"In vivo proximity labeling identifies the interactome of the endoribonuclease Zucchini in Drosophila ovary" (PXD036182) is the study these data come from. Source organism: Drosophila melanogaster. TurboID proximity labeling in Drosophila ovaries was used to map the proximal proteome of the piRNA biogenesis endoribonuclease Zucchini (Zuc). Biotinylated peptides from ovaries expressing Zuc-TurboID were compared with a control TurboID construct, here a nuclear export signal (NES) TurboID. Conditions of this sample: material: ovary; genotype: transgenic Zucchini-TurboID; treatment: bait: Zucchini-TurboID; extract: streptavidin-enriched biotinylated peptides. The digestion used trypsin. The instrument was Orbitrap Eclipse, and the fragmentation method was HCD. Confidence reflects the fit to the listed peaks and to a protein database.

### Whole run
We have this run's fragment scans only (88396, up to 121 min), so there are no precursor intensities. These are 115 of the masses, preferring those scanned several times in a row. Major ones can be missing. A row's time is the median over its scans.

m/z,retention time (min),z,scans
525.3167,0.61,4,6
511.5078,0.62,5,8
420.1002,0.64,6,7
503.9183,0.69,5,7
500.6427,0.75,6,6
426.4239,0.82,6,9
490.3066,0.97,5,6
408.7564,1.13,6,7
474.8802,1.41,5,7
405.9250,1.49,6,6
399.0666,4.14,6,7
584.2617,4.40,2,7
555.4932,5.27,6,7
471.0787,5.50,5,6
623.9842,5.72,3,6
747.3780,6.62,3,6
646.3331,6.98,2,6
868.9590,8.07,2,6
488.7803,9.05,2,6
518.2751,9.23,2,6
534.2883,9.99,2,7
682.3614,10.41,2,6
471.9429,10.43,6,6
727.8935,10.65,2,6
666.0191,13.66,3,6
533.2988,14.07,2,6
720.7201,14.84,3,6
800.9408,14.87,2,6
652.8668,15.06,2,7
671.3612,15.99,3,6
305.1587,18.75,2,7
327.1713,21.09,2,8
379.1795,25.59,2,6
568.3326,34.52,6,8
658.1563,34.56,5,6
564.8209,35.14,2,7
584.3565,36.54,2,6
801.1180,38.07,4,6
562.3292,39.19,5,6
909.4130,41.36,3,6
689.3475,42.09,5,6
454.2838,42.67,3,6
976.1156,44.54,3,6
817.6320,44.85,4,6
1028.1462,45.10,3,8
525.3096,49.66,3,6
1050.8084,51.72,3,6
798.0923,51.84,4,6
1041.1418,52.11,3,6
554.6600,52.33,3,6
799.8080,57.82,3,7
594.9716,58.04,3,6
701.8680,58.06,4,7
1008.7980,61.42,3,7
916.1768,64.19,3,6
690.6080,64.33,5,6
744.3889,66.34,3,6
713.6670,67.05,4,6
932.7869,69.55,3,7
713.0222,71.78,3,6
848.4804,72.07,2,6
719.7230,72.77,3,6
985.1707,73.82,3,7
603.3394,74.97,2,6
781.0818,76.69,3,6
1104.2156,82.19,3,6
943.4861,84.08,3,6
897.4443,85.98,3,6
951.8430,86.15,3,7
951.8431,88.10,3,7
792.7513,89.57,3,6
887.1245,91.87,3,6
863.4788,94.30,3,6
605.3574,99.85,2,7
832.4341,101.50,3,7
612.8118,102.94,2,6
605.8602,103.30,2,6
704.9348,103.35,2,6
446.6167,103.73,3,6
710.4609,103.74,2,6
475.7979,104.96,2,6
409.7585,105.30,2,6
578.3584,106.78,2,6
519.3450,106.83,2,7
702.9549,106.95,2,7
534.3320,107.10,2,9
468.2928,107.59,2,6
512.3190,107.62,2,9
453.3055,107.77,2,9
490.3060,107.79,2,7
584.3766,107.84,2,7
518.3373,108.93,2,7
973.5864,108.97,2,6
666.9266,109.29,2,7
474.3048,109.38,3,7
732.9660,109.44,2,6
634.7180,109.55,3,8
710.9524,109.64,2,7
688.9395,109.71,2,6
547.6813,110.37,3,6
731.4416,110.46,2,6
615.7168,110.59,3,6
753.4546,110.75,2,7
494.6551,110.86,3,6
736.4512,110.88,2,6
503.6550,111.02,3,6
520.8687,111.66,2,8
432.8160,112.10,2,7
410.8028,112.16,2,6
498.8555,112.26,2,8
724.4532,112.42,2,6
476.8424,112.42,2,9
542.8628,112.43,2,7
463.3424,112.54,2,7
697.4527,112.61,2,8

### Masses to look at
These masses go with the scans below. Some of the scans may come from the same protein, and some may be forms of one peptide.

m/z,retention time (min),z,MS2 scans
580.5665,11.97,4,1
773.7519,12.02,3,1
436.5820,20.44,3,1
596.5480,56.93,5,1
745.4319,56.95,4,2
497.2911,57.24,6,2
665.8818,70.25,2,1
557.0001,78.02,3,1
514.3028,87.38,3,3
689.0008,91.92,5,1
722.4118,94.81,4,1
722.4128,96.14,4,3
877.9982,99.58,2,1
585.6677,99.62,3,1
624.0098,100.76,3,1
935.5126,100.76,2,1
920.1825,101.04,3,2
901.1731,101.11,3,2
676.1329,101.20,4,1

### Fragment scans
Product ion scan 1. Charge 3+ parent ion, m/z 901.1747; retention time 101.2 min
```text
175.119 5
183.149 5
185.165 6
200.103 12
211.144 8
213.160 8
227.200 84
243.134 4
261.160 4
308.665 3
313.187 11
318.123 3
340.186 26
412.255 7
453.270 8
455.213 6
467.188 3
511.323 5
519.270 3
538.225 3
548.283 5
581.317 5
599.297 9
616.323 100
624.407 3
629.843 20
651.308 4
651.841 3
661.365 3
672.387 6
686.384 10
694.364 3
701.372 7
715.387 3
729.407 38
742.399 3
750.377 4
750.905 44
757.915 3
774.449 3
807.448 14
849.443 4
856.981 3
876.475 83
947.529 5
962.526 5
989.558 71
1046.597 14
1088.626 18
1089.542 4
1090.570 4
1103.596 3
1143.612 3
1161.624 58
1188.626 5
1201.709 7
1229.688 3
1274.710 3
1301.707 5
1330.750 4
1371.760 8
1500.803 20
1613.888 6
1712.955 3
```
Peak identities: 175.12 = y1, 183.15 = internal-PL-CO, 185.17 = internal-LV-CO, 200.10 = b2, 211.14 = internal-PL, 213.16 = internal-LV, 243.13 = internal-LE, 261.16 = internal-LF, 308.67 = y5^2, 313.19 = b3, 318.12 = y2-NH3, 340.19 = internal-PLE, 412.26 = b4, 453.27 = internal-PLEL, 455.21 = internal-DPLE, 467.19 = internal-HDVD, 511.32 = b5, 519.27 = y4, 581.32 = b11^2, 599.30 = y5-NH3, 616.32 = y5, 624.41 = b6, 629.84 = b12^2, 686.38 = b13^2, 729.41 = y6, 742.40 = b14-NH3^2, 750.91 = b14^2, 807.45 = b15^2, 856.98 = b16^2, 876.48 = y7, 947.53 = b9, 989.56 = y8, 1046.60 = b10, 1088.63 = y9, 1143.61 = b11-H2O, 1161.62 = b11, 1201.71 = y10, 1330.75 = y11, 1371.76 = b13, 1500.80 = b14, 1613.89 = b15, 1712.96 = b16
Top candidate: AQLVVIAHDVDPLELVLFLPALC[Carbamidomethyl]R
Reliability: 99%
Alternative assignments: none found

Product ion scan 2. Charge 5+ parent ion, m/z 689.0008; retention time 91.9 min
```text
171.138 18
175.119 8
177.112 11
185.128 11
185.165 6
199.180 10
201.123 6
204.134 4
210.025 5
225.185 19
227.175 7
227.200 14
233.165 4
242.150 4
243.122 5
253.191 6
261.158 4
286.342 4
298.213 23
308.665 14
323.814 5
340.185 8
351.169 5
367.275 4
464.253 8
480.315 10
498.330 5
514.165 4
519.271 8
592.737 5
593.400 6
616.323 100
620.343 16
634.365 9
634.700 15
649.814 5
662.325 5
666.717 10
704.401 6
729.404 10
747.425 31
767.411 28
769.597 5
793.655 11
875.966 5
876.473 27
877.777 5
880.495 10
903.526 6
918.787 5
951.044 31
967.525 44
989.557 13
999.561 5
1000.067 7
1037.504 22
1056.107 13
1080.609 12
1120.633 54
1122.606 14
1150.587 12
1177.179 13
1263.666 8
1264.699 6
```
Relative to scan 1, this peptide measures about 739.47 Da heavier. Shared peaks include scan 1's y1, y4, y5, y5^2, y6, y7 and y8. Moved by the same mass, divided by the ion's charge: that scan's b11^2 to 951.04 (b17^2 here), b13^2 to 1056.11 (b19^2 here), b14^2 to 1120.63 (b20^2 here), b15^2 to 1177.18 (b21^2 here).
Peak identities: 175.12 = y1, 199.18 = a2, 227.18 = b2, 233.17 = internal-LF-CO, 242.15 = internal-QL, 261.16 = internal-LF, 308.67 = y5^2, 340.19 = internal-PLE, 519.27 = y4, 616.32 = y5, 634.37 = b17^3, 634.70 = b17^3+i, 666.72 = b18^3, 729.40 = y6, 747.43 = b20^3, 876.47 = y7, 951.04 = b17^2, 989.56 = y8, 1056.11 = b19^2, 1120.63 = b20^2, 1177.18 = b21^2
Top candidate: LIEQKKAQLVVIAHDVDPLELVLFLPALC[Carbamidomethyl]R
Reliability: 90%
Alternative assignments: none found
Probable co-eluting peptide: LALLSLFGVLM[Oxidation]GK (2+), giving 185.13 = b2, 204.13 = y2, 298.21 = b3, 351.17 = y3, 464.25 = y4, 498.33 = b5, 620.34 = y6, 767.41 = y7, 880.50 = y8, 967.53 = y9, 1080.61 = y10

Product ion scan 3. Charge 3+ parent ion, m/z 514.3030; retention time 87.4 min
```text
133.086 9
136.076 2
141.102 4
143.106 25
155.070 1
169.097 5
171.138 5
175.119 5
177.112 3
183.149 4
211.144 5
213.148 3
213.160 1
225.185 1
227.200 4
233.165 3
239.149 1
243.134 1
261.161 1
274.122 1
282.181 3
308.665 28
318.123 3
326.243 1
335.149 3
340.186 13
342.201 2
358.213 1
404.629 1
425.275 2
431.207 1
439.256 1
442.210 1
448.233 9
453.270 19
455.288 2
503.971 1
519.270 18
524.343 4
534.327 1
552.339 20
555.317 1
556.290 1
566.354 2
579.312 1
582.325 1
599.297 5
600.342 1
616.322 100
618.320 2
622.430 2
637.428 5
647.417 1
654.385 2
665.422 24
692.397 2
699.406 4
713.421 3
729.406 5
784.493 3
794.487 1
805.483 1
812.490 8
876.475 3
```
Against scan 1, the neutral mass is about 1160.62 Da lighter. Recurring here: scan 1's y1, y4, y5, y5^2, y6 and y7. Moved by the same mass: scan 1's b13 to 211.14 (b2 here), b14 to 340.19 (b3 here), b15 to 453.27 (b4 here), b16 to 552.34 (b5 here).
Peak identities: 141.10 = internal-PA-CO, 169.10 = internal-PA, 175.12 = y1, 183.15 = a2, 211.14 = b2, 213.16 = internal-LV, 233.17 = internal-LF-CO, 243.13 = internal-LE, 261.16 = internal-LF, 274.12 = internal-LC[Carbamidomethyl], 282.18 = internal-LPA, 308.67 = y5^2, 318.12 = y2-NH3, 326.24 = internal-LVL, 335.15 = y2, 340.19 = b3, 342.20 = internal-ELV, 358.21 = internal-FLP, 425.28 = a4, 431.21 = y3-NH3, 442.21 = internal-PALC[Carbamidomethyl], 448.23 = y3, 453.27 = b4, 455.29 = internal-LELV, 519.27 = y4, 524.34 = a5, 534.33 = b5-H2O, 552.34 = b5, 599.30 = y5-NH3, 616.32 = y5, 637.43 = a6, 647.42 = b6-H2O, 665.42 = b6, 713.42 = y12-H2O^2, 729.41 = y6, 784.49 = a7, 794.49 = b7-H2O, 812.49 = b7, 876.48 = y7
Top candidate: PLELVLFLPALC[Carbamidomethyl]R
Reliability: 99%
Alternative assignments: none found

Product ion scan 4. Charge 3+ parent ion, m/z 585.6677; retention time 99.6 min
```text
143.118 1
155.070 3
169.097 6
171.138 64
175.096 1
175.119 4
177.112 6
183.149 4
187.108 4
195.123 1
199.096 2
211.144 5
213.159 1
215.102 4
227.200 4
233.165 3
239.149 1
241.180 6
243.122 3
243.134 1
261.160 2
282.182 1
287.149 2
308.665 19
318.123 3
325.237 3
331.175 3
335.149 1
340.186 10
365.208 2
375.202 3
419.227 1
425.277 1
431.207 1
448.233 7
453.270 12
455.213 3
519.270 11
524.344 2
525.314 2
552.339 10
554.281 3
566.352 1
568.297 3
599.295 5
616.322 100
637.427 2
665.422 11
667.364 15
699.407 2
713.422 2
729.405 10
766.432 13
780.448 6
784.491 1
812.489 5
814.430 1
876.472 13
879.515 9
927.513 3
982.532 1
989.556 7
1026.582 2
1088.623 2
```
Against scan 3, this peptide measures about 214.09 Da heavier. The peaks in common include scan 3's y1, y2, y3, y4, y5, y5^2, y6 and y7. Moved by the same mass: scan 3's b3 to 554.28 (b5 here), b4 to 667.36 (b6 here), b5 to 766.43 (b7 here), b6 to 879.52 (b8 here), b7 to 1026.58 (b9 here).
Peak identities: 169.10 = internal-PA, 175.12 = y1, 183.15 = internal-PL-CO, 187.11 = a2, 211.14 = internal-PL, 213.16 = internal-LV, 215.10 = b2, 233.17 = internal-LF-CO, 243.13 = internal-LE, 261.16 = internal-LF, 282.18 = internal-LPA, 308.67 = y5^2, 318.12 = y2-NH3, 335.15 = y2, 340.19 = internal-PLE, 365.21 = y6^2, 431.21 = y3-NH3, 448.23 = y3, 453.27 = internal-PLEL, 455.21 = internal-DPLE, 519.27 = y4, 552.34 = internal-PLELV, 554.28 = b5, 599.30 = y5-NH3, 616.32 = y5, 665.42 = internal-PLELVL, 667.36 = b6, 713.42 = y12-H2O^2, 729.41 = y6, 766.43 = b7, 876.47 = y7, 879.52 = b8, 989.56 = y8, 1026.58 = b9, 1088.62 = y9
Top candidate: VDPLELVLFLPALC[Carbamidomethyl]R
Reliability: 99%
Alternative assignments: none found

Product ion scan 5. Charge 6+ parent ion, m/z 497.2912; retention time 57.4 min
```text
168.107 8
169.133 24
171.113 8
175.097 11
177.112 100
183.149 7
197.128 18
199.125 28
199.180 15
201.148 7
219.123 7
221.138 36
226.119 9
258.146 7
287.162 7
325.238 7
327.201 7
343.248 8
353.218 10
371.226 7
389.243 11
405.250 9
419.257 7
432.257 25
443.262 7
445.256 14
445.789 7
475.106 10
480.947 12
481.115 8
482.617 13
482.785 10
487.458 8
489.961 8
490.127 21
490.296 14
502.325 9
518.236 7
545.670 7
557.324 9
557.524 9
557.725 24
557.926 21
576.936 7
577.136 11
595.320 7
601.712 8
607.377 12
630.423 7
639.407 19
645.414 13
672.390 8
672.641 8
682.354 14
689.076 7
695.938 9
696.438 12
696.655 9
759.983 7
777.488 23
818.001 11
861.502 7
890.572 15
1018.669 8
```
Peak identities: 169.13 = a2, 197.13 = b2, 258.15 = y2-H2O, 371.23 = y3-H2O, 389.24 = y3, 445.79 = y7^2, 502.33 = y4, 630.42 = y5, 645.41 = y11^2, 695.94 = y12^2, 696.44 = y12^2+i, 759.98 = y13^2, 777.49 = y6, 890.57 = y7, 1018.67 = y8
Top candidate: VPPPIHQFSQTLDKTTAVKLFKLLEK
Reliability: 90%
Alternative assignments: none found

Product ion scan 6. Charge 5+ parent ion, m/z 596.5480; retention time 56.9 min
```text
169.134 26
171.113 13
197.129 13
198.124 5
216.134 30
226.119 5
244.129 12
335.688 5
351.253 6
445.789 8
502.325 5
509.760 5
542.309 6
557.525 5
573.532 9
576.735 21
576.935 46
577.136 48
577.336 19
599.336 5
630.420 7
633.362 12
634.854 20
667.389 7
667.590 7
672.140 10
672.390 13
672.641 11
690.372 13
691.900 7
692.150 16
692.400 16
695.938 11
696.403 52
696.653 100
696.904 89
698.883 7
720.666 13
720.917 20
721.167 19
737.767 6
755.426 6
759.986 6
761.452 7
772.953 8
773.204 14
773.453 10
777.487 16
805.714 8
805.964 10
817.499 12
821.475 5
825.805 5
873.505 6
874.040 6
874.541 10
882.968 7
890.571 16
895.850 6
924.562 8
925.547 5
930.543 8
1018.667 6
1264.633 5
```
The same neutral mass as scan 5, in a different charge state. The peaks in common include that scan's y4, y5, y6, y7, y7^2, y8, y12^2 and y13^2.
Peak identities: 169.13 = a2, 197.13 = b2, 445.79 = y7^2, 502.33 = y4, 576.74 = y25^5, 576.94 = y25^5+i, 577.14 = y25^5+2i, 577.34 = y25^5+3i, 630.42 = y5, 695.94 = y12^2, 759.99 = y13^2, 777.49 = y6, 817.50 = y14^2, 825.81 = y21^3, 874.04 = y15^2, 874.54 = y15^2+i, 890.57 = y7, 895.85 = y23^3, 924.56 = y16^2, 1018.67 = y8
Top candidate: VPPPIHQFSQTLDKTTAVKLFKLLEK
Reliability: 99%
Alternative assignments: none found

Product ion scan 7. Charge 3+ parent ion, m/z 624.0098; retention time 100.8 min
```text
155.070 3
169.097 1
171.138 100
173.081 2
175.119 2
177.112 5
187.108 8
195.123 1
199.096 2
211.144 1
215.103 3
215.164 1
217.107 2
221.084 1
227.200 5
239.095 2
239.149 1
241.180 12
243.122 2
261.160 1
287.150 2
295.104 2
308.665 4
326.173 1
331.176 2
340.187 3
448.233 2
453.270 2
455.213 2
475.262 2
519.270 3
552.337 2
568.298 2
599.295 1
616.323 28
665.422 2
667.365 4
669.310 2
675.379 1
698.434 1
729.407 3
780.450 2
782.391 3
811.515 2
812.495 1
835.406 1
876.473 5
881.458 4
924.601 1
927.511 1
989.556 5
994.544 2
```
Relative to scan 4, this peptide measures about 115.03 Da heavier. The peaks in common include that scan's y1, y3, y4, y5, y5^2, y6, y7 and y8. Moved by the same mass: that scan's b5 to 669.31 (b6 here), b6 to 782.39 (b7 here), b7 to 881.46 (b8 here), b8 to 994.54 (b9 here).
Peak identities: 175.12 = y1, 187.11 = a2, 215.10 = b2, 308.67 = y5^2, 326.17 = internal-DPL, 340.19 = internal-PLE, 448.23 = y3, 453.27 = internal-PLEL, 455.21 = internal-DPLE, 519.27 = y4, 552.34 = internal-PLELV, 599.30 = y5-NH3, 616.32 = y5, 665.42 = internal-PLELVL, 669.31 = b6, 729.41 = y6, 782.39 = b7, 876.47 = y7, 881.46 = b8, 989.56 = y8, 994.54 = b9
Top candidate: DVDPLELVLFLPALC[Carbamidomethyl]R
Reliability: 99%
Alternative assignments: none found

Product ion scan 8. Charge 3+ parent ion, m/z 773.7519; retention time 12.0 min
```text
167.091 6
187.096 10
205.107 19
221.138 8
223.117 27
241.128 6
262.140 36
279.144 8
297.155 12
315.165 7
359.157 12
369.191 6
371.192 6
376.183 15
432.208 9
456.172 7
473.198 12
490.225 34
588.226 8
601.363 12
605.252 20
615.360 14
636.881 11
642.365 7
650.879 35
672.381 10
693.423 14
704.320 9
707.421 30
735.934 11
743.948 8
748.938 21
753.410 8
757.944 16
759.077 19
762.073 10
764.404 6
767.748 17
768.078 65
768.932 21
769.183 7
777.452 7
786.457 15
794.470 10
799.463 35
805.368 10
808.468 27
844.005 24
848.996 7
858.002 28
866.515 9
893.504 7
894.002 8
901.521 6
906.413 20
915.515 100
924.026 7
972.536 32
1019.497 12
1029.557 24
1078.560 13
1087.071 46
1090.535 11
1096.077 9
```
Peak identities: 262.14 = y2, 359.16 = y3-NH3, 376.18 = y3, 473.20 = y4-NH3, 490.23 = y4, 588.23 = y5-NH3, 605.25 = y5, 615.36 = b10^2, 642.37 = b11-NH3^2, 650.88 = b11^2, 704.32 = y6, 707.42 = b12^2, 748.94 = b13-H2O^2, 757.94 = b13^2, 767.75 = p-H2O^3, 768.08 = p-NH3^3, 799.46 = b14-H2O^2, 805.37 = y7, 808.47 = b14^2, 849.00 = b15-H2O^2, 858.00 = b15^2, 906.41 = y8, 915.52 = b16^2, 972.54 = b17^2, 1019.50 = y9, 1029.56 = b18^2, 1078.56 = b19-NH3^2, 1087.07 = b19^2, 1090.54 = y10
Top candidate: LVRRKTC[Carbamidomethyl]TTLALTTVDNNDK
Reliability: 99%
Alternative assignments: none found

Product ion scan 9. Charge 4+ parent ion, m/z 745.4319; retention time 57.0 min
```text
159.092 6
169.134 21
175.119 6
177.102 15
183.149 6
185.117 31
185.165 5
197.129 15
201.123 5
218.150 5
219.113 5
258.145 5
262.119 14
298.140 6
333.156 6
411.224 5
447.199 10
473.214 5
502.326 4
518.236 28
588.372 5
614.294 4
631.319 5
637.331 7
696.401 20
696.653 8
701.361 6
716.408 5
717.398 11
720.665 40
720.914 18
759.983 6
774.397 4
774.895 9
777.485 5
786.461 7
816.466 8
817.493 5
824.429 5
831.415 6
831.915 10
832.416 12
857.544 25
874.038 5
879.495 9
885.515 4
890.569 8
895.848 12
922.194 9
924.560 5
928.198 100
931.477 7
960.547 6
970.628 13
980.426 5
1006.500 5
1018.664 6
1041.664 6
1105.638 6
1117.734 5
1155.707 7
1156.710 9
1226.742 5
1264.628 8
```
The same neutral mass as scan 5, in a different charge state and at about the same time. Shared peaks include scan 5's b2, y4, y6, y7, y8 and y13^2.
Peak identities: 169.13 = a2, 197.13 = b2, 258.15 = y2-H2O, 502.33 = y4, 696.40 = y24^4, 696.65 = y24^4+i, 720.67 = y25^4, 720.91 = y25^4+i, 759.98 = y13^2, 777.49 = y6, 817.49 = y14^2, 874.04 = y15^2, 890.57 = y7, 895.85 = y23^3, 924.56 = y16^2, 928.20 = y24^3, 960.55 = y25^3, 1018.66 = y8, 1105.64 = y19^2, 1117.73 = y9
Top candidate: VPPPIHQFSQTLDKTTAVKLFKLLEK
Reliability: 99%
Alternative assignments: none found

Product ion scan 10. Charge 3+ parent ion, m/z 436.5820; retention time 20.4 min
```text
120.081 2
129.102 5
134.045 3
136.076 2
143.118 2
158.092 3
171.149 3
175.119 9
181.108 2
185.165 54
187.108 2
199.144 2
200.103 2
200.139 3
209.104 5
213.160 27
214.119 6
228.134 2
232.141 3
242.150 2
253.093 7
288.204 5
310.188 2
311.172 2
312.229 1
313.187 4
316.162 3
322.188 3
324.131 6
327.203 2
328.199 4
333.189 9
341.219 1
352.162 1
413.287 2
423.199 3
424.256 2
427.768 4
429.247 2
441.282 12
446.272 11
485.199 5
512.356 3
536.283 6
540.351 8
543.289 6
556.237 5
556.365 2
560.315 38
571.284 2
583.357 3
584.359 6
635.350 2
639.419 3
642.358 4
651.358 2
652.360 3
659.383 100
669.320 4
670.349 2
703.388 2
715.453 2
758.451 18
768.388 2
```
Peak identities: 134.05 = y1, 200.14 = b2, 310.19 = b3-H2O, 311.17 = b3-NH3, 328.20 = b3, 413.29 = a4, 424.26 = b4-NH3, 441.28 = b4, 485.20 = y4, 512.36 = a5, 540.35 = b5, 556.24 = y5, 639.42 = b6, 669.32 = y6, 768.39 = y7
Top candidate: KAQLVVIAHDVD
Reliability: 90%
Alternative assignments: none found

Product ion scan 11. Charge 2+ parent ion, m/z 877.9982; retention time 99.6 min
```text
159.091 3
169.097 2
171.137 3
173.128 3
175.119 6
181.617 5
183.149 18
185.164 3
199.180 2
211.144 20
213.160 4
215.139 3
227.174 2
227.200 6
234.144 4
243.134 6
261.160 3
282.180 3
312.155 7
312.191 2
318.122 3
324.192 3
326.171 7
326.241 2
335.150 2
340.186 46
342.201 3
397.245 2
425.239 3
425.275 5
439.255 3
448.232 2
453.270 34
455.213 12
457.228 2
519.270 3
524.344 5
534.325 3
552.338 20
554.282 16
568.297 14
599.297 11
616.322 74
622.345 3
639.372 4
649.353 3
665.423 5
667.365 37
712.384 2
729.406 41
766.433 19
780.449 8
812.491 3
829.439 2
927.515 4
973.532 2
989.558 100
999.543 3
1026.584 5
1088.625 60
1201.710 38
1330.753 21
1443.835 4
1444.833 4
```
The same neutral mass as scan 4, at another charge and at about the same time. Shared peaks include that scan's y1, y2, y3, y4, y5, y6, y8 and y9.
Peak identities: 169.10 = internal-PA, 175.12 = y1, 183.15 = internal-PL-CO, 185.16 = internal-LV-CO, 211.14 = internal-PL, 213.16 = internal-LV, 215.14 = internal-LE-CO, 243.13 = internal-LE, 261.16 = internal-LF, 282.18 = internal-LPA, 312.16 = b3, 318.12 = y2-NH3, 324.19 = internal-ELV-H2O, 326.17 = internal-DPL, 326.24 = internal-LVL, 335.15 = y2, 340.19 = internal-PLE, 342.20 = internal-ELV, 397.25 = a4, 425.24 = b4, 448.23 = y3, 453.27 = internal-PLEL, 455.21 = internal-DPLE, 519.27 = y4, 552.34 = internal-PLELV, 554.28 = b5, 599.30 = y5-NH3, 616.32 = y5, 639.37 = a6, 649.35 = b6-H2O, 665.42 = internal-PLELVL, 667.37 = b6, 712.38 = y6-NH3, 729.41 = y6, 766.43 = b7, 989.56 = y8, 1026.58 = b9, 1088.63 = y9, 1201.71 = y10, 1330.75 = y11, 1443.84 = y12, 1444.83 = y12+i
Top candidate: VDPLELVLFLPALC[Carbamidomethyl]R
Reliability: 99%
Alternative assignments: none found

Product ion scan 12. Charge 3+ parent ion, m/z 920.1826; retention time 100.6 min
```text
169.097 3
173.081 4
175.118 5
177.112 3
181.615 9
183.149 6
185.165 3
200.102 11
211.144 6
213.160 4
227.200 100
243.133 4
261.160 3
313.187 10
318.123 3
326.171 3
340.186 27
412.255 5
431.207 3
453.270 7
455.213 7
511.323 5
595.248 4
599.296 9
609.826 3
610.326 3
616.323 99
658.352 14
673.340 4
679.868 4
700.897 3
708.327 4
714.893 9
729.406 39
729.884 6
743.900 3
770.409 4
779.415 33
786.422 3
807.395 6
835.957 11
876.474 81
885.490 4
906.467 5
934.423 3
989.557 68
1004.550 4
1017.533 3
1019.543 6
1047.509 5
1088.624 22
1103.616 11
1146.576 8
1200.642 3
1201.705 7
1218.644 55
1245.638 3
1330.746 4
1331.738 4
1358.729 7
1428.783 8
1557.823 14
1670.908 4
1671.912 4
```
Compared with scan 1, this peptide measures about 57.02 Da heavier. Shared peaks include scan 1's y1, y5, y6, y7, y8, y9, y10 and y11. Moved by the same mass, divided by the ion's charge: scan 1's b9 to 1004.55, b10 to 1103.62, b11 to 1218.64, b11^2 to 609.83, b12^2 to 658.35.
Peak identities: 169.10 = internal-PA, 175.12 = y1, 183.15 = internal-PL-CO, 185.17 = internal-LV-CO, 200.10 = b2, 211.14 = internal-PL, 213.16 = internal-LV, 243.13 = internal-LE, 261.16 = internal-LF, 313.19 = b3, 318.12 = y2-NH3, 326.17 = internal-DPL, 340.19 = internal-PLE, 412.26 = b4, 431.21 = y3-NH3, 453.27 = internal-PLEL, 455.21 = internal-DPLE, 511.32 = b5, 599.30 = y5-NH3, 609.83 = b11^2, 610.33 = b11^2+i, 616.32 = y5, 658.35 = b12^2, 714.89 = b13^2, 729.41 = y6, 770.41 = b14-H2O^2, 779.42 = b14^2, 835.96 = b15^2, 876.47 = y7, 885.49 = b16^2, 989.56 = y8, 1004.55 = b9, 1088.62 = y9, 1103.62 = b10, 1200.64 = b11-H2O, 1201.71 = y10, 1218.64 = b11, 1330.75 = y11, 1331.74 = y11+i, 1428.78 = b13, 1557.82 = b14, 1670.91 = b15, 1671.91 = b15+i
Top candidate: AQLVVIAH[Carbamidomethyl]DVDPLELVLFLPALC[Carbamidomethyl]R
Reliability: 65%
Alternative assignments: AQLVVIAHD[Carbamidomethyl]VDPLELVLFLPALC[Carbamidomethyl]R, 5%; another sequence or form, 30%
The peaks do not settle the modification site.

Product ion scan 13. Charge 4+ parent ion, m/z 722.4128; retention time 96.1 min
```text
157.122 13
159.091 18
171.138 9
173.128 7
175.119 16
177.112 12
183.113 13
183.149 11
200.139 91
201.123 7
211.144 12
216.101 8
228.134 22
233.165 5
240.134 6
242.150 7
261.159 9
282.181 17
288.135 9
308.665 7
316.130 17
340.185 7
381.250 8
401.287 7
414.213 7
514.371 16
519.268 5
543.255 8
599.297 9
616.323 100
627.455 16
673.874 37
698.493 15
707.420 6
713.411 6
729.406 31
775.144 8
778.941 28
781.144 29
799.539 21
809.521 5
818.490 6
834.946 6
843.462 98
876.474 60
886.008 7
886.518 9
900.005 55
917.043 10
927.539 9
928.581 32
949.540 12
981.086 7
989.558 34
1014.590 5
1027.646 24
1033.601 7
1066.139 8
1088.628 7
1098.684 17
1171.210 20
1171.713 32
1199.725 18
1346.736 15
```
Peak identities: 175.12 = y1, 183.15 = internal-PL-CO, 211.14 = internal-PL, 233.17 = internal-LF-CO, 240.13 = b2-NH3, 242.15 = internal-QL, 261.16 = internal-LF, 282.18 = internal-LPA, 308.67 = y5^2, 340.19 = internal-PLE, 519.27 = y4, 599.30 = y5-NH3, 616.32 = y5, 673.87 = b12^2, 713.41 = y12-H2O^2, 729.41 = y6, 778.94 = b14^2, 809.52 = b7, 834.95 = b15-NH3^2, 843.46 = b15^2, 876.47 = y7, 900.01 = b16^2, 949.54 = b17^2, 989.56 = y8, 1088.63 = y9, 1346.74 = b12
Top candidate: [Carbamidomethyl]-KAQLVVIAHDVDPLELVLFLPALC[Carbamidomethyl]R
Reliability: 15%
Alternative assignments: K[Carbamidomethyl]AQLVVIAHDVDPLELVLFLPALC[Carbamidomethyl]R, 10%; another sequence or form, 75%
The peaks do not settle the modification site.

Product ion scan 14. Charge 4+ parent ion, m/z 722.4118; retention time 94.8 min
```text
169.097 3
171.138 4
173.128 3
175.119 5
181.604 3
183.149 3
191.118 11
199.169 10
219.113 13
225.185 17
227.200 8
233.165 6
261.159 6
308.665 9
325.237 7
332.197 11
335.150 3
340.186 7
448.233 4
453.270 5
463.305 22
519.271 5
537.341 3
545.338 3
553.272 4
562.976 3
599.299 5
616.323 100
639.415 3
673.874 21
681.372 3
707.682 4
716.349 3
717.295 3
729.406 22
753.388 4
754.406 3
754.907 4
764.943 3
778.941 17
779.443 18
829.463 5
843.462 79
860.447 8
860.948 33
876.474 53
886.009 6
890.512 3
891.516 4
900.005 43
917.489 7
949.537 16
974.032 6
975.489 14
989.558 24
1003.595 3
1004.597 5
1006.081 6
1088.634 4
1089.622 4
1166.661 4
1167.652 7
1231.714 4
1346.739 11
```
Relative to scan 1, this peptide measures about 185.12 Da heavier. Recurring here: scan 1's y1, y4, y5, y5^2, y6, y7, y8 and y9. Shifted by that mass, divided by the ion's charge: that scan's b10 to 1231.71 (b11 here), b11 to 1346.74 (b12 here), b11^2 to 673.87 (b12^2 here), b13^2 to 778.94 (b14^2 here), b14^2 to 843.46 (b15^2 here).
Peak identities: 169.10 = internal-PA, 175.12 = y1, 233.17 = internal-LF-CO, 261.16 = internal-LF, 308.67 = y5^2, 335.15 = y2, 340.19 = internal-PLE, 448.23 = y3, 453.27 = internal-PLEL, 519.27 = y4, 599.30 = y5-NH3, 616.32 = y5, 639.42 = b6, 673.87 = b12^2, 729.41 = y6, 778.94 = b14^2, 779.44 = b14^2+i, 843.46 = b15^2, 876.47 = y7, 900.01 = b16^2, 949.54 = b17^2, 989.56 = y8, 1006.08 = b18^2, 1088.63 = y9, 1231.71 = b11, 1346.74 = b12
Top candidate: KAQLVVIAH[Carbamidomethyl]DVDPLELVLFLPALC[Carbamidomethyl]R
Reliability: 55%
Alternative assignments: KAQLVVIAHD[Carbamidomethyl]VDPLELVLFLPALC[Carbamidomethyl]R, 5%; another sequence or form, 40%
The peaks do not settle the modification site.

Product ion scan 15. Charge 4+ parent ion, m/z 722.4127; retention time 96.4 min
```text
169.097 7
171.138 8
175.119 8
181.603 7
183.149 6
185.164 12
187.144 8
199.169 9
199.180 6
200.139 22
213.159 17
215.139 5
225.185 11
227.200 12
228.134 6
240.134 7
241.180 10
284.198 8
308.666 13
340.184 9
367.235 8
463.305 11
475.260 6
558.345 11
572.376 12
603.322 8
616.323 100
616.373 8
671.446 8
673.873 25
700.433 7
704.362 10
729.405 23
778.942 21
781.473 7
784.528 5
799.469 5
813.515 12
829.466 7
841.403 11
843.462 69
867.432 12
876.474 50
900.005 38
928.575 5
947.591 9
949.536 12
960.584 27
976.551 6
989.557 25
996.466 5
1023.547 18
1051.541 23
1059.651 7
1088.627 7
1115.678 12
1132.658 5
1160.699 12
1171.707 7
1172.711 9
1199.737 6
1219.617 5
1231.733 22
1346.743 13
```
Peak identities: 169.10 = internal-PA, 175.12 = y1, 185.16 = internal-LV-CO, 200.14 = b2, 213.16 = internal-LV, 284.20 = internal-VIA, 308.67 = y5^2, 340.18 = internal-PLE, 616.32 = y5, 673.87 = b12^2, 729.41 = y6, 778.94 = b14^2, 843.46 = b15^2, 876.47 = y7, 900.01 = b16^2, 949.54 = b17^2, 989.56 = y8, 1023.55 = y17-H2O^2, 1088.63 = y9, 1346.74 = b12
Top candidate: KAQLVVIAH[Carbamidomethyl]DVDPLELVLFLPALC[Carbamidomethyl]R
Reliability: 30%
Alternative assignments: [Carbamidomethyl]-KAQLVVIAHDVDPLELVLFLPALC[Carbamidomethyl]R, 20%; K[Carbamidomethyl]AQLVVIAHDVDPLELVLFLPALC[Carbamidomethyl]R, 15%; KAQLVVIAHD[Carbamidomethyl]VDPLELVLFLPALC[Carbamidomethyl]R, 10%; another sequence or form, 25%
The peaks do not settle the modification site.

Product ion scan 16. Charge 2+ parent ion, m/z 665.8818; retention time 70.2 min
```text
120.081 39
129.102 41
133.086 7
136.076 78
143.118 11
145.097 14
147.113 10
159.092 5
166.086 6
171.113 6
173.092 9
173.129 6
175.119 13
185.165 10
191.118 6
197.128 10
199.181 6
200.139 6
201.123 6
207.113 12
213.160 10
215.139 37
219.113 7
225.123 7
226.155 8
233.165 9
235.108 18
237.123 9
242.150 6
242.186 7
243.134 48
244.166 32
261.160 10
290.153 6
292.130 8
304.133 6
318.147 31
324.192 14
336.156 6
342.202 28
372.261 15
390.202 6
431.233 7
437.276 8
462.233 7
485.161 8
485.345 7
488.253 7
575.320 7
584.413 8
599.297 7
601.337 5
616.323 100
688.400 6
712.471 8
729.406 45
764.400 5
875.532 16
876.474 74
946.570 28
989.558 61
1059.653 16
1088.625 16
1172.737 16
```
Compared with scan 3, this peptide measures about 210.14 Da lighter. Recurring here: scan 3's y1, y5, y6 and y7. Shifted by that mass: scan 3's b4 to 243.13 (b2 here), b5 to 342.20 (b3 here).
Peak identities: 120.08 = imm. F, 175.12 = y1, 185.17 = internal-LV-CO, 213.16 = internal-LV, 215.14 = a2, 225.12 = b2-H2O, 233.17 = internal-LF-CO, 243.13 = b2, 261.16 = internal-LF, 324.19 = b3-H2O, 342.20 = b3, 437.28 = b4-H2O, 599.30 = y5-NH3, 616.32 = y5, 729.41 = y6, 876.47 = y7, 989.56 = y8, 1088.63 = y9
Top candidate: ELVLFLPALC[Carbamidomethyl]R
Reliability: 99%
Alternative assignments: none found

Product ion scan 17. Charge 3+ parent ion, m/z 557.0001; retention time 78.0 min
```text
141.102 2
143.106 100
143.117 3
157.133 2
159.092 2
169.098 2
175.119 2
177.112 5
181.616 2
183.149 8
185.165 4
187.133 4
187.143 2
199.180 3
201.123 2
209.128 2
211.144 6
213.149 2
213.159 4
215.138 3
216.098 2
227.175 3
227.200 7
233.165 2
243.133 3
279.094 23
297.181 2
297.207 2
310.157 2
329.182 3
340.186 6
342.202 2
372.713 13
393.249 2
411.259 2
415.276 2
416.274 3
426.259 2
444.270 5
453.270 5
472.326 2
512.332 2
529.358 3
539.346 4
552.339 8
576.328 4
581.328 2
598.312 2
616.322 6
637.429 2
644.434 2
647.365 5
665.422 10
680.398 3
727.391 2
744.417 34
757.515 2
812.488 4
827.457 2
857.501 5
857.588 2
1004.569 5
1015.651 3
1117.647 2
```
Compared with scan 3, this peptide measures about 128.09 Da heavier. Shared peaks include that scan's b2, b3, b4, b5, b6 and b7. Shifted by that mass, divided by the ion's charge: scan 3's y3 to 576.33 (y4 here), y4 to 647.37 (y5 here), y5 to 744.42 (y6 here), y5^2 to 372.71 (y6^2 here), y6 to 857.50 (y7 here).
Peak identities: 183.15 = a2, 211.14 = b2, 340.19 = b3, 342.20 = internal-ELV, 372.71 = y6^2, 453.27 = b4, 552.34 = b5, 576.33 = y4, 598.31 = internal-PALC[Carbamidomethyl]R, 637.43 = a6, 647.37 = y5, 665.42 = b6, 727.39 = y6-NH3, 744.42 = y6, 812.49 = b7, 857.50 = y7, 1004.57 = y8, 1117.65 = y9
Top candidate: PLELVLFLPALC[Carbamidomethyl]RK
Reliability: 99%
Alternative assignments: none found

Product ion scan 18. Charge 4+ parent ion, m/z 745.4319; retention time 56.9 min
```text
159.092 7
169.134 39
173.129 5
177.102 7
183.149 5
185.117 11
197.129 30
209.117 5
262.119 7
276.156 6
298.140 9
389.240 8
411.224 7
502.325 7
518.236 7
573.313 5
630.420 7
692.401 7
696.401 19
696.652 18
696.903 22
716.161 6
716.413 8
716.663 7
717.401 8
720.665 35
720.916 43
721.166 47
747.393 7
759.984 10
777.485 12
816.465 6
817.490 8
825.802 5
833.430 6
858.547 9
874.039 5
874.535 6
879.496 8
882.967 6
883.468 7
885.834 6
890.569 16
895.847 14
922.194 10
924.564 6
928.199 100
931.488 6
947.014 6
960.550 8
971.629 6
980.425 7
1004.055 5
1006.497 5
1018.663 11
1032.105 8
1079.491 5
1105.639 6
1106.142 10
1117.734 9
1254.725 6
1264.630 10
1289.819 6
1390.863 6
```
Same precursor as scan 9 and at about the same time. Recurring here: that scan's y15^2, y16^2, y19^2, y23^3, y24^3, y24^4, y25^3 and y25^4.
Peak identities: 169.13 = a2, 197.13 = b2, 276.16 = y2, 389.24 = y3, 502.33 = y4, 573.31 = internal-PPIHQ, 630.42 = y5, 696.40 = y24^4, 696.65 = y24^4+i, 696.90 = y24^4+2i, 720.67 = y25^4, 720.92 = y25^4+i, 721.17 = y25^4+2i, 759.98 = y13^2, 777.49 = y6, 817.49 = y14^2, 825.80 = y21^3, 874.04 = y15^2, 874.54 = y15^2+i, 890.57 = y7, 895.85 = y23^3, 924.56 = y16^2, 928.20 = y24^3, 931.49 = b17^2, 960.55 = y25^3, 1018.66 = y8, 1032.11 = y18^2, 1105.64 = y19^2, 1106.14 = y19^2+i, 1117.73 = y9, 1289.82 = y11, 1390.86 = y12
Top candidate: VPPPIHQFSQTLDKTTAVKLFKLLEK
Reliability: 99%
Alternative assignments: none found

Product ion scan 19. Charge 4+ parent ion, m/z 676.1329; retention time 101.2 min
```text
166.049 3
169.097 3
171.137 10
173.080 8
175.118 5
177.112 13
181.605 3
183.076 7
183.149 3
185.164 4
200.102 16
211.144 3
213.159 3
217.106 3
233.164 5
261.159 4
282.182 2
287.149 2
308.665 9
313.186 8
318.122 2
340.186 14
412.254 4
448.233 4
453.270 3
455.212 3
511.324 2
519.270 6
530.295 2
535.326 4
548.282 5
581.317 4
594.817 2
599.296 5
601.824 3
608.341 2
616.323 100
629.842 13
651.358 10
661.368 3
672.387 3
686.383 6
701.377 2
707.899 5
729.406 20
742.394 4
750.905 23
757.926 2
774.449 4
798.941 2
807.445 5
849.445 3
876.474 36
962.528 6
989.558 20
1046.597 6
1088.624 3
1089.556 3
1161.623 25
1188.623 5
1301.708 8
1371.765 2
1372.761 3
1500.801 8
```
Same neutral mass as scan 1, in a different charge state and at about the same time. The peaks in common include that scan's y1, y4, y5, y5^2, y6, y7, y8 and y9.
Peak identities: 169.10 = internal-PA, 175.12 = y1, 183.08 = b2-NH3, 183.15 = internal-PL-CO, 185.16 = internal-LV-CO, 200.10 = b2, 211.14 = internal-PL, 213.16 = internal-LV, 233.16 = internal-LF-CO, 261.16 = internal-LF, 282.18 = internal-LPA, 308.67 = y5^2, 313.19 = b3, 318.12 = y2-NH3, 340.19 = internal-PLE, 412.25 = b4, 448.23 = y3, 453.27 = internal-PLEL, 455.21 = internal-DPLE, 511.32 = b5, 519.27 = y4, 581.32 = b11^2, 599.30 = y5-NH3, 616.32 = y5, 629.84 = b12^2, 686.38 = b13^2, 729.41 = y6, 742.39 = b14-NH3^2, 750.91 = b14^2, 798.94 = b15-NH3^2, 807.45 = b15^2, 876.47 = y7, 989.56 = y8, 1046.60 = b10, 1088.62 = y9, 1161.62 = b11, 1371.77 = b13, 1372.76 = b13+i, 1500.80 = b14
Top candidate: AQLVVIAHDVDPLELVLFLPALC[Carbamidomethyl]R
Reliability: 99%
Alternative assignments: none found

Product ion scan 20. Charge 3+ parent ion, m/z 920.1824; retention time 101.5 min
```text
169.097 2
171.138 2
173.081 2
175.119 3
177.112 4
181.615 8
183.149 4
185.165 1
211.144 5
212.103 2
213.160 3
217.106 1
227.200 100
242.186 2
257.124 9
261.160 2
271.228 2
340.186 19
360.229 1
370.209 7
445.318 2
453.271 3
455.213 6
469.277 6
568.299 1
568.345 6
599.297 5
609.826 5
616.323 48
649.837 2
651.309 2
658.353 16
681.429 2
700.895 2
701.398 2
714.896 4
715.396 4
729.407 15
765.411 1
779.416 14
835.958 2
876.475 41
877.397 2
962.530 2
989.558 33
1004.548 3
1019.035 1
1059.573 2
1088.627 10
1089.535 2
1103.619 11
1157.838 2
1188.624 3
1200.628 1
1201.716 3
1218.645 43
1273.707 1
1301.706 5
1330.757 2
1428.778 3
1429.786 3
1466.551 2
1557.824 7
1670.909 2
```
Against scan 19, this peptide measures about 57.02 Da heavier. The peaks in common include scan 19's y1, y5, y6, y7, y8 and y9. Moved by the same mass: scan 19's b2 to 257.12, b3 to 370.21, b4 to 469.28, b5 to 568.35, b10 to 1103.62.
Peak identities: 169.10 = internal-PA, 175.12 = y1, 183.15 = internal-PL-CO, 185.17 = internal-LV-CO, 211.14 = internal-PL, 213.16 = internal-LV, 257.12 = b2, 261.16 = internal-LF, 340.19 = internal-PLE, 360.23 = internal-VLF, 370.21 = b3, 453.27 = internal-PLEL, 455.21 = internal-DPLE, 469.28 = b4, 568.35 = b5, 599.30 = y5-NH3, 609.83 = b11^2, 616.32 = y5, 649.84 = b12-NH3^2, 658.35 = b12^2, 681.43 = b6, 714.90 = b13^2, 715.40 = b13^2+i, 729.41 = y6, 779.42 = b14^2, 835.96 = b15^2, 876.48 = y7, 989.56 = y8, 1004.55 = b9, 1088.63 = y9, 1103.62 = b10, 1200.63 = b11-H2O, 1201.72 = y10, 1218.65 = b11, 1330.76 = y11, 1428.78 = b13, 1429.79 = b13+i, 1557.82 = b14, 1670.91 = b15
Top candidate: [Carbamidomethyl]-AQLVVIAHDVDPLELVLFLPALC[Carbamidomethyl]R
Reliability: 60%
Alternative assignments: another sequence or form, 40%

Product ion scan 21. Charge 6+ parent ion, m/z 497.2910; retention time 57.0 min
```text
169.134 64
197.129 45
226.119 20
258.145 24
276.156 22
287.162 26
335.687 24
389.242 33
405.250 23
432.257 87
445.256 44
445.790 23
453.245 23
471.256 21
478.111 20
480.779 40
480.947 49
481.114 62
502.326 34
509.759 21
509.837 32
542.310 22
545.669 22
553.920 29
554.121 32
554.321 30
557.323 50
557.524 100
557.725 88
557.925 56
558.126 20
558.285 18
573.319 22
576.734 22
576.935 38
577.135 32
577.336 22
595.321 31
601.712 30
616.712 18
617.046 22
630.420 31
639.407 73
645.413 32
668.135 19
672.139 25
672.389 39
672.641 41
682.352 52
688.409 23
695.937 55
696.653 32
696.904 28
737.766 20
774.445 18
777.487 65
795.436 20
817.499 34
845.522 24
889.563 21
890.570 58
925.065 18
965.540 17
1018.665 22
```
Same precursor as scan 5 and at about the same time. Recurring here: scan 5's y4, y5, y6, y7, y7^2, y8, y11^2 and y12^2.
Peak identities: 169.13 = a2, 197.13 = b2, 258.15 = y2-H2O, 276.16 = y2, 389.24 = y3, 405.25 = internal-PPPI, 445.26 = internal-PPIH, 445.79 = y7^2, 480.78 = y25^6, 480.95 = y25^6+i, 481.11 = y25^6+2i, 502.33 = y4, 509.84 = y8^2, 542.31 = internal-PPPIH, 573.32 = internal-PPIHQ, 616.71 = y16^3, 617.05 = y16^3+i, 630.42 = y5, 645.41 = y11^2, 688.41 = y18^3, 695.94 = y12^2, 777.49 = y6, 817.50 = y14^2, 890.57 = y7, 1018.67 = y8
Top candidate: VPPPIHQFSQTLDKTTAVKLFKLLEK
Reliability: 99%
Alternative assignments: none found
Probable co-eluting peptide: LGSGGVVLLLNKKLKGIISYGSIR (5+), giving 432.26 = y4, 471.26 = b6, 595.32 = y5, 682.35 = y6, 795.44 = y7, 965.54 = y9

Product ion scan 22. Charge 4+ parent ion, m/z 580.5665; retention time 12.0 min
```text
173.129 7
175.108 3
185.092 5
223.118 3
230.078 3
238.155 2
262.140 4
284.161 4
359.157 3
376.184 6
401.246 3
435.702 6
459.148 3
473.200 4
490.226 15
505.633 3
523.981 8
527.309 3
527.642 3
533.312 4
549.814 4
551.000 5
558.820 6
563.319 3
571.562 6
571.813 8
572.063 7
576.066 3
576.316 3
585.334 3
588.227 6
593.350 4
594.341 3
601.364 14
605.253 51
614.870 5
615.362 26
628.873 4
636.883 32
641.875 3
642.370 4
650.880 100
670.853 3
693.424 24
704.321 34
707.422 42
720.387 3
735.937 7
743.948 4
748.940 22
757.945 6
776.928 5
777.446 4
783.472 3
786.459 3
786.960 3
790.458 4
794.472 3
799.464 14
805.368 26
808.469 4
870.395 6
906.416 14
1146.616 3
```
The same neutral mass as scan 8, at another charge and at about the same time. The peaks in common include scan 8's b14^2, y2, y3, y4, y5, y6, y7 and y8.
Peak identities: 230.08 = internal-DN, 262.14 = y2, 359.16 = y3-NH3, 376.18 = y3, 459.15 = internal-DNND, 473.20 = y4-NH3, 490.23 = y4, 505.63 = b13^3, 549.81 = b9-H2O^2, 558.82 = b9^2, 576.07 = p-H2O^4, 576.32 = p-NH3^4, 588.23 = y5-NH3, 605.25 = y5, 615.36 = b10^2, 641.88 = b11-H2O^2, 642.37 = b11-NH3^2, 650.88 = b11^2, 704.32 = y6, 707.42 = b12^2, 748.94 = b13-H2O^2, 757.95 = b13^2, 799.46 = b14-H2O^2, 805.37 = y7, 808.47 = b14^2, 906.42 = y8
Top candidate: LVRRKTC[Carbamidomethyl]TTLALTTVDNNDK
Reliability: 99%
Alternative assignments: none found

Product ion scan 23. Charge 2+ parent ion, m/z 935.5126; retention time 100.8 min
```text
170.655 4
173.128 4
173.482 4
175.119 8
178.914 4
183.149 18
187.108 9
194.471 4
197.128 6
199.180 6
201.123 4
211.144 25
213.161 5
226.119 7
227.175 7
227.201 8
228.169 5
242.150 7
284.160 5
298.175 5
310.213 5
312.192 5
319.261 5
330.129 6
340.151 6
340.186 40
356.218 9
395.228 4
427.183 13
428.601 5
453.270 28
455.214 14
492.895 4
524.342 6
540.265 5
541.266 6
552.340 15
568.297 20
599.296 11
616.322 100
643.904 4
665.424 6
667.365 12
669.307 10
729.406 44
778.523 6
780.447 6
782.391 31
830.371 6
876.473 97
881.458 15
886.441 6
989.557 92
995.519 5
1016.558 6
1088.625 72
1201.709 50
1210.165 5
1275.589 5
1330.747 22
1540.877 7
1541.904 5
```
The same neutral mass as scan 7, at another charge and at about the same time. The peaks in common include scan 7's b6, b7, b8, y1, y5, y6, y7 and y8.
Peak identities: 175.12 = y1, 183.15 = internal-PL-CO, 187.11 = a2, 211.14 = internal-PL, 213.16 = internal-LV, 330.13 = b3, 340.19 = internal-PLE, 356.22 = internal-LEL, 427.18 = b4, 453.27 = internal-PLEL, 455.21 = internal-DPLE, 540.27 = b5, 552.34 = internal-PLELV, 599.30 = y5-NH3, 616.32 = y5, 665.42 = internal-PLELVL, 669.31 = b6, 729.41 = y6, 782.39 = b7, 876.47 = y7, 881.46 = b8, 989.56 = y8, 1088.63 = y9, 1201.71 = y10, 1330.75 = y11, 1540.88 = y13
Top candidate: DVDPLELVLFLPALC[Carbamidomethyl]R
Reliability: 99%
Alternative assignments: none found

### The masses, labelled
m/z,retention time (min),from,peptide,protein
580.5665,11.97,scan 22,LVRRKTC[Carbamidomethyl]TTLALTTVDNNDK,RpL7A
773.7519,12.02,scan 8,LVRRKTC[Carbamidomethyl]TTLALTTVDNNDK,RpL7A
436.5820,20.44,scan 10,KAQLVVIAHDVD,RpL7A
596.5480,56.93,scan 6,VPPPIHQFSQTLDKTTAVKLFKLLEK,RpL7A
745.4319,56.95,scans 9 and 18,VPPPIHQFSQTLDKTTAVKLFKLLEK,RpL7A
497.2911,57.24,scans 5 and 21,VPPPIHQFSQTLDKTTAVKLFKLLEK,RpL7A
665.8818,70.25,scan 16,ELVLFLPALC[Carbamidomethyl]R,RpL7A
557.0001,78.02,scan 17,PLELVLFLPALC[Carbamidomethyl]RK,RpL7A
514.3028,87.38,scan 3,PLELVLFLPALC[Carbamidomethyl]R,RpL7A
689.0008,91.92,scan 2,LIEQKKAQLVVIAHDVDPLELVLFLPALC[Carbamidomethyl]R,RpL7A
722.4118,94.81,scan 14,KAQLVVIAH[Carbamidomethyl]DVDPLELVLFLPALC[Carbamidomethyl]R (uncertain),"RpL7A, if the peptide is right"
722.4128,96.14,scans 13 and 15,KAQLVVIAH[Carbamidomethyl]DVDPLELVLFLPALC[Carbamidomethyl]R (only a guess),"RpL7A, if the peptide is right"
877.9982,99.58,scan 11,VDPLELVLFLPALC[Carbamidomethyl]R,RpL7A
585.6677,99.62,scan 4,VDPLELVLFLPALC[Carbamidomethyl]R,RpL7A
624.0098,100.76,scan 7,DVDPLELVLFLPALC[Carbamidomethyl]R,RpL7A
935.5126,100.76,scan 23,DVDPLELVLFLPALC[Carbamidomethyl]R,RpL7A
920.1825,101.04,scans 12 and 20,AQLVVIAH[Carbamidomethyl]DVDPLELVLFLPALC[Carbamidomethyl]R (uncertain),"RpL7A, if the peptide is right"
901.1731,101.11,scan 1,AQLVVIAHDVDPLELVLFLPALC[Carbamidomethyl]R,RpL7A
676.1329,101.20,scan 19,AQLVVIAHDVDPLELVLFLPALC[Carbamidomethyl]R,RpL7A

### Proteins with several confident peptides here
- Scans 1, 2, 3, 4, 5, 6, 7, 8, 9, 10, 11, 16, 17, 18, 19, 21, 22 and 23: 10 peptides of Large ribosomal subunit protein eL8 (RpL7A, P46223). These scans cover residues 81-106, 151-181 and 198-217 of its 271 residues. Scans 12, 13, 14, 15 and 20 may belong here too.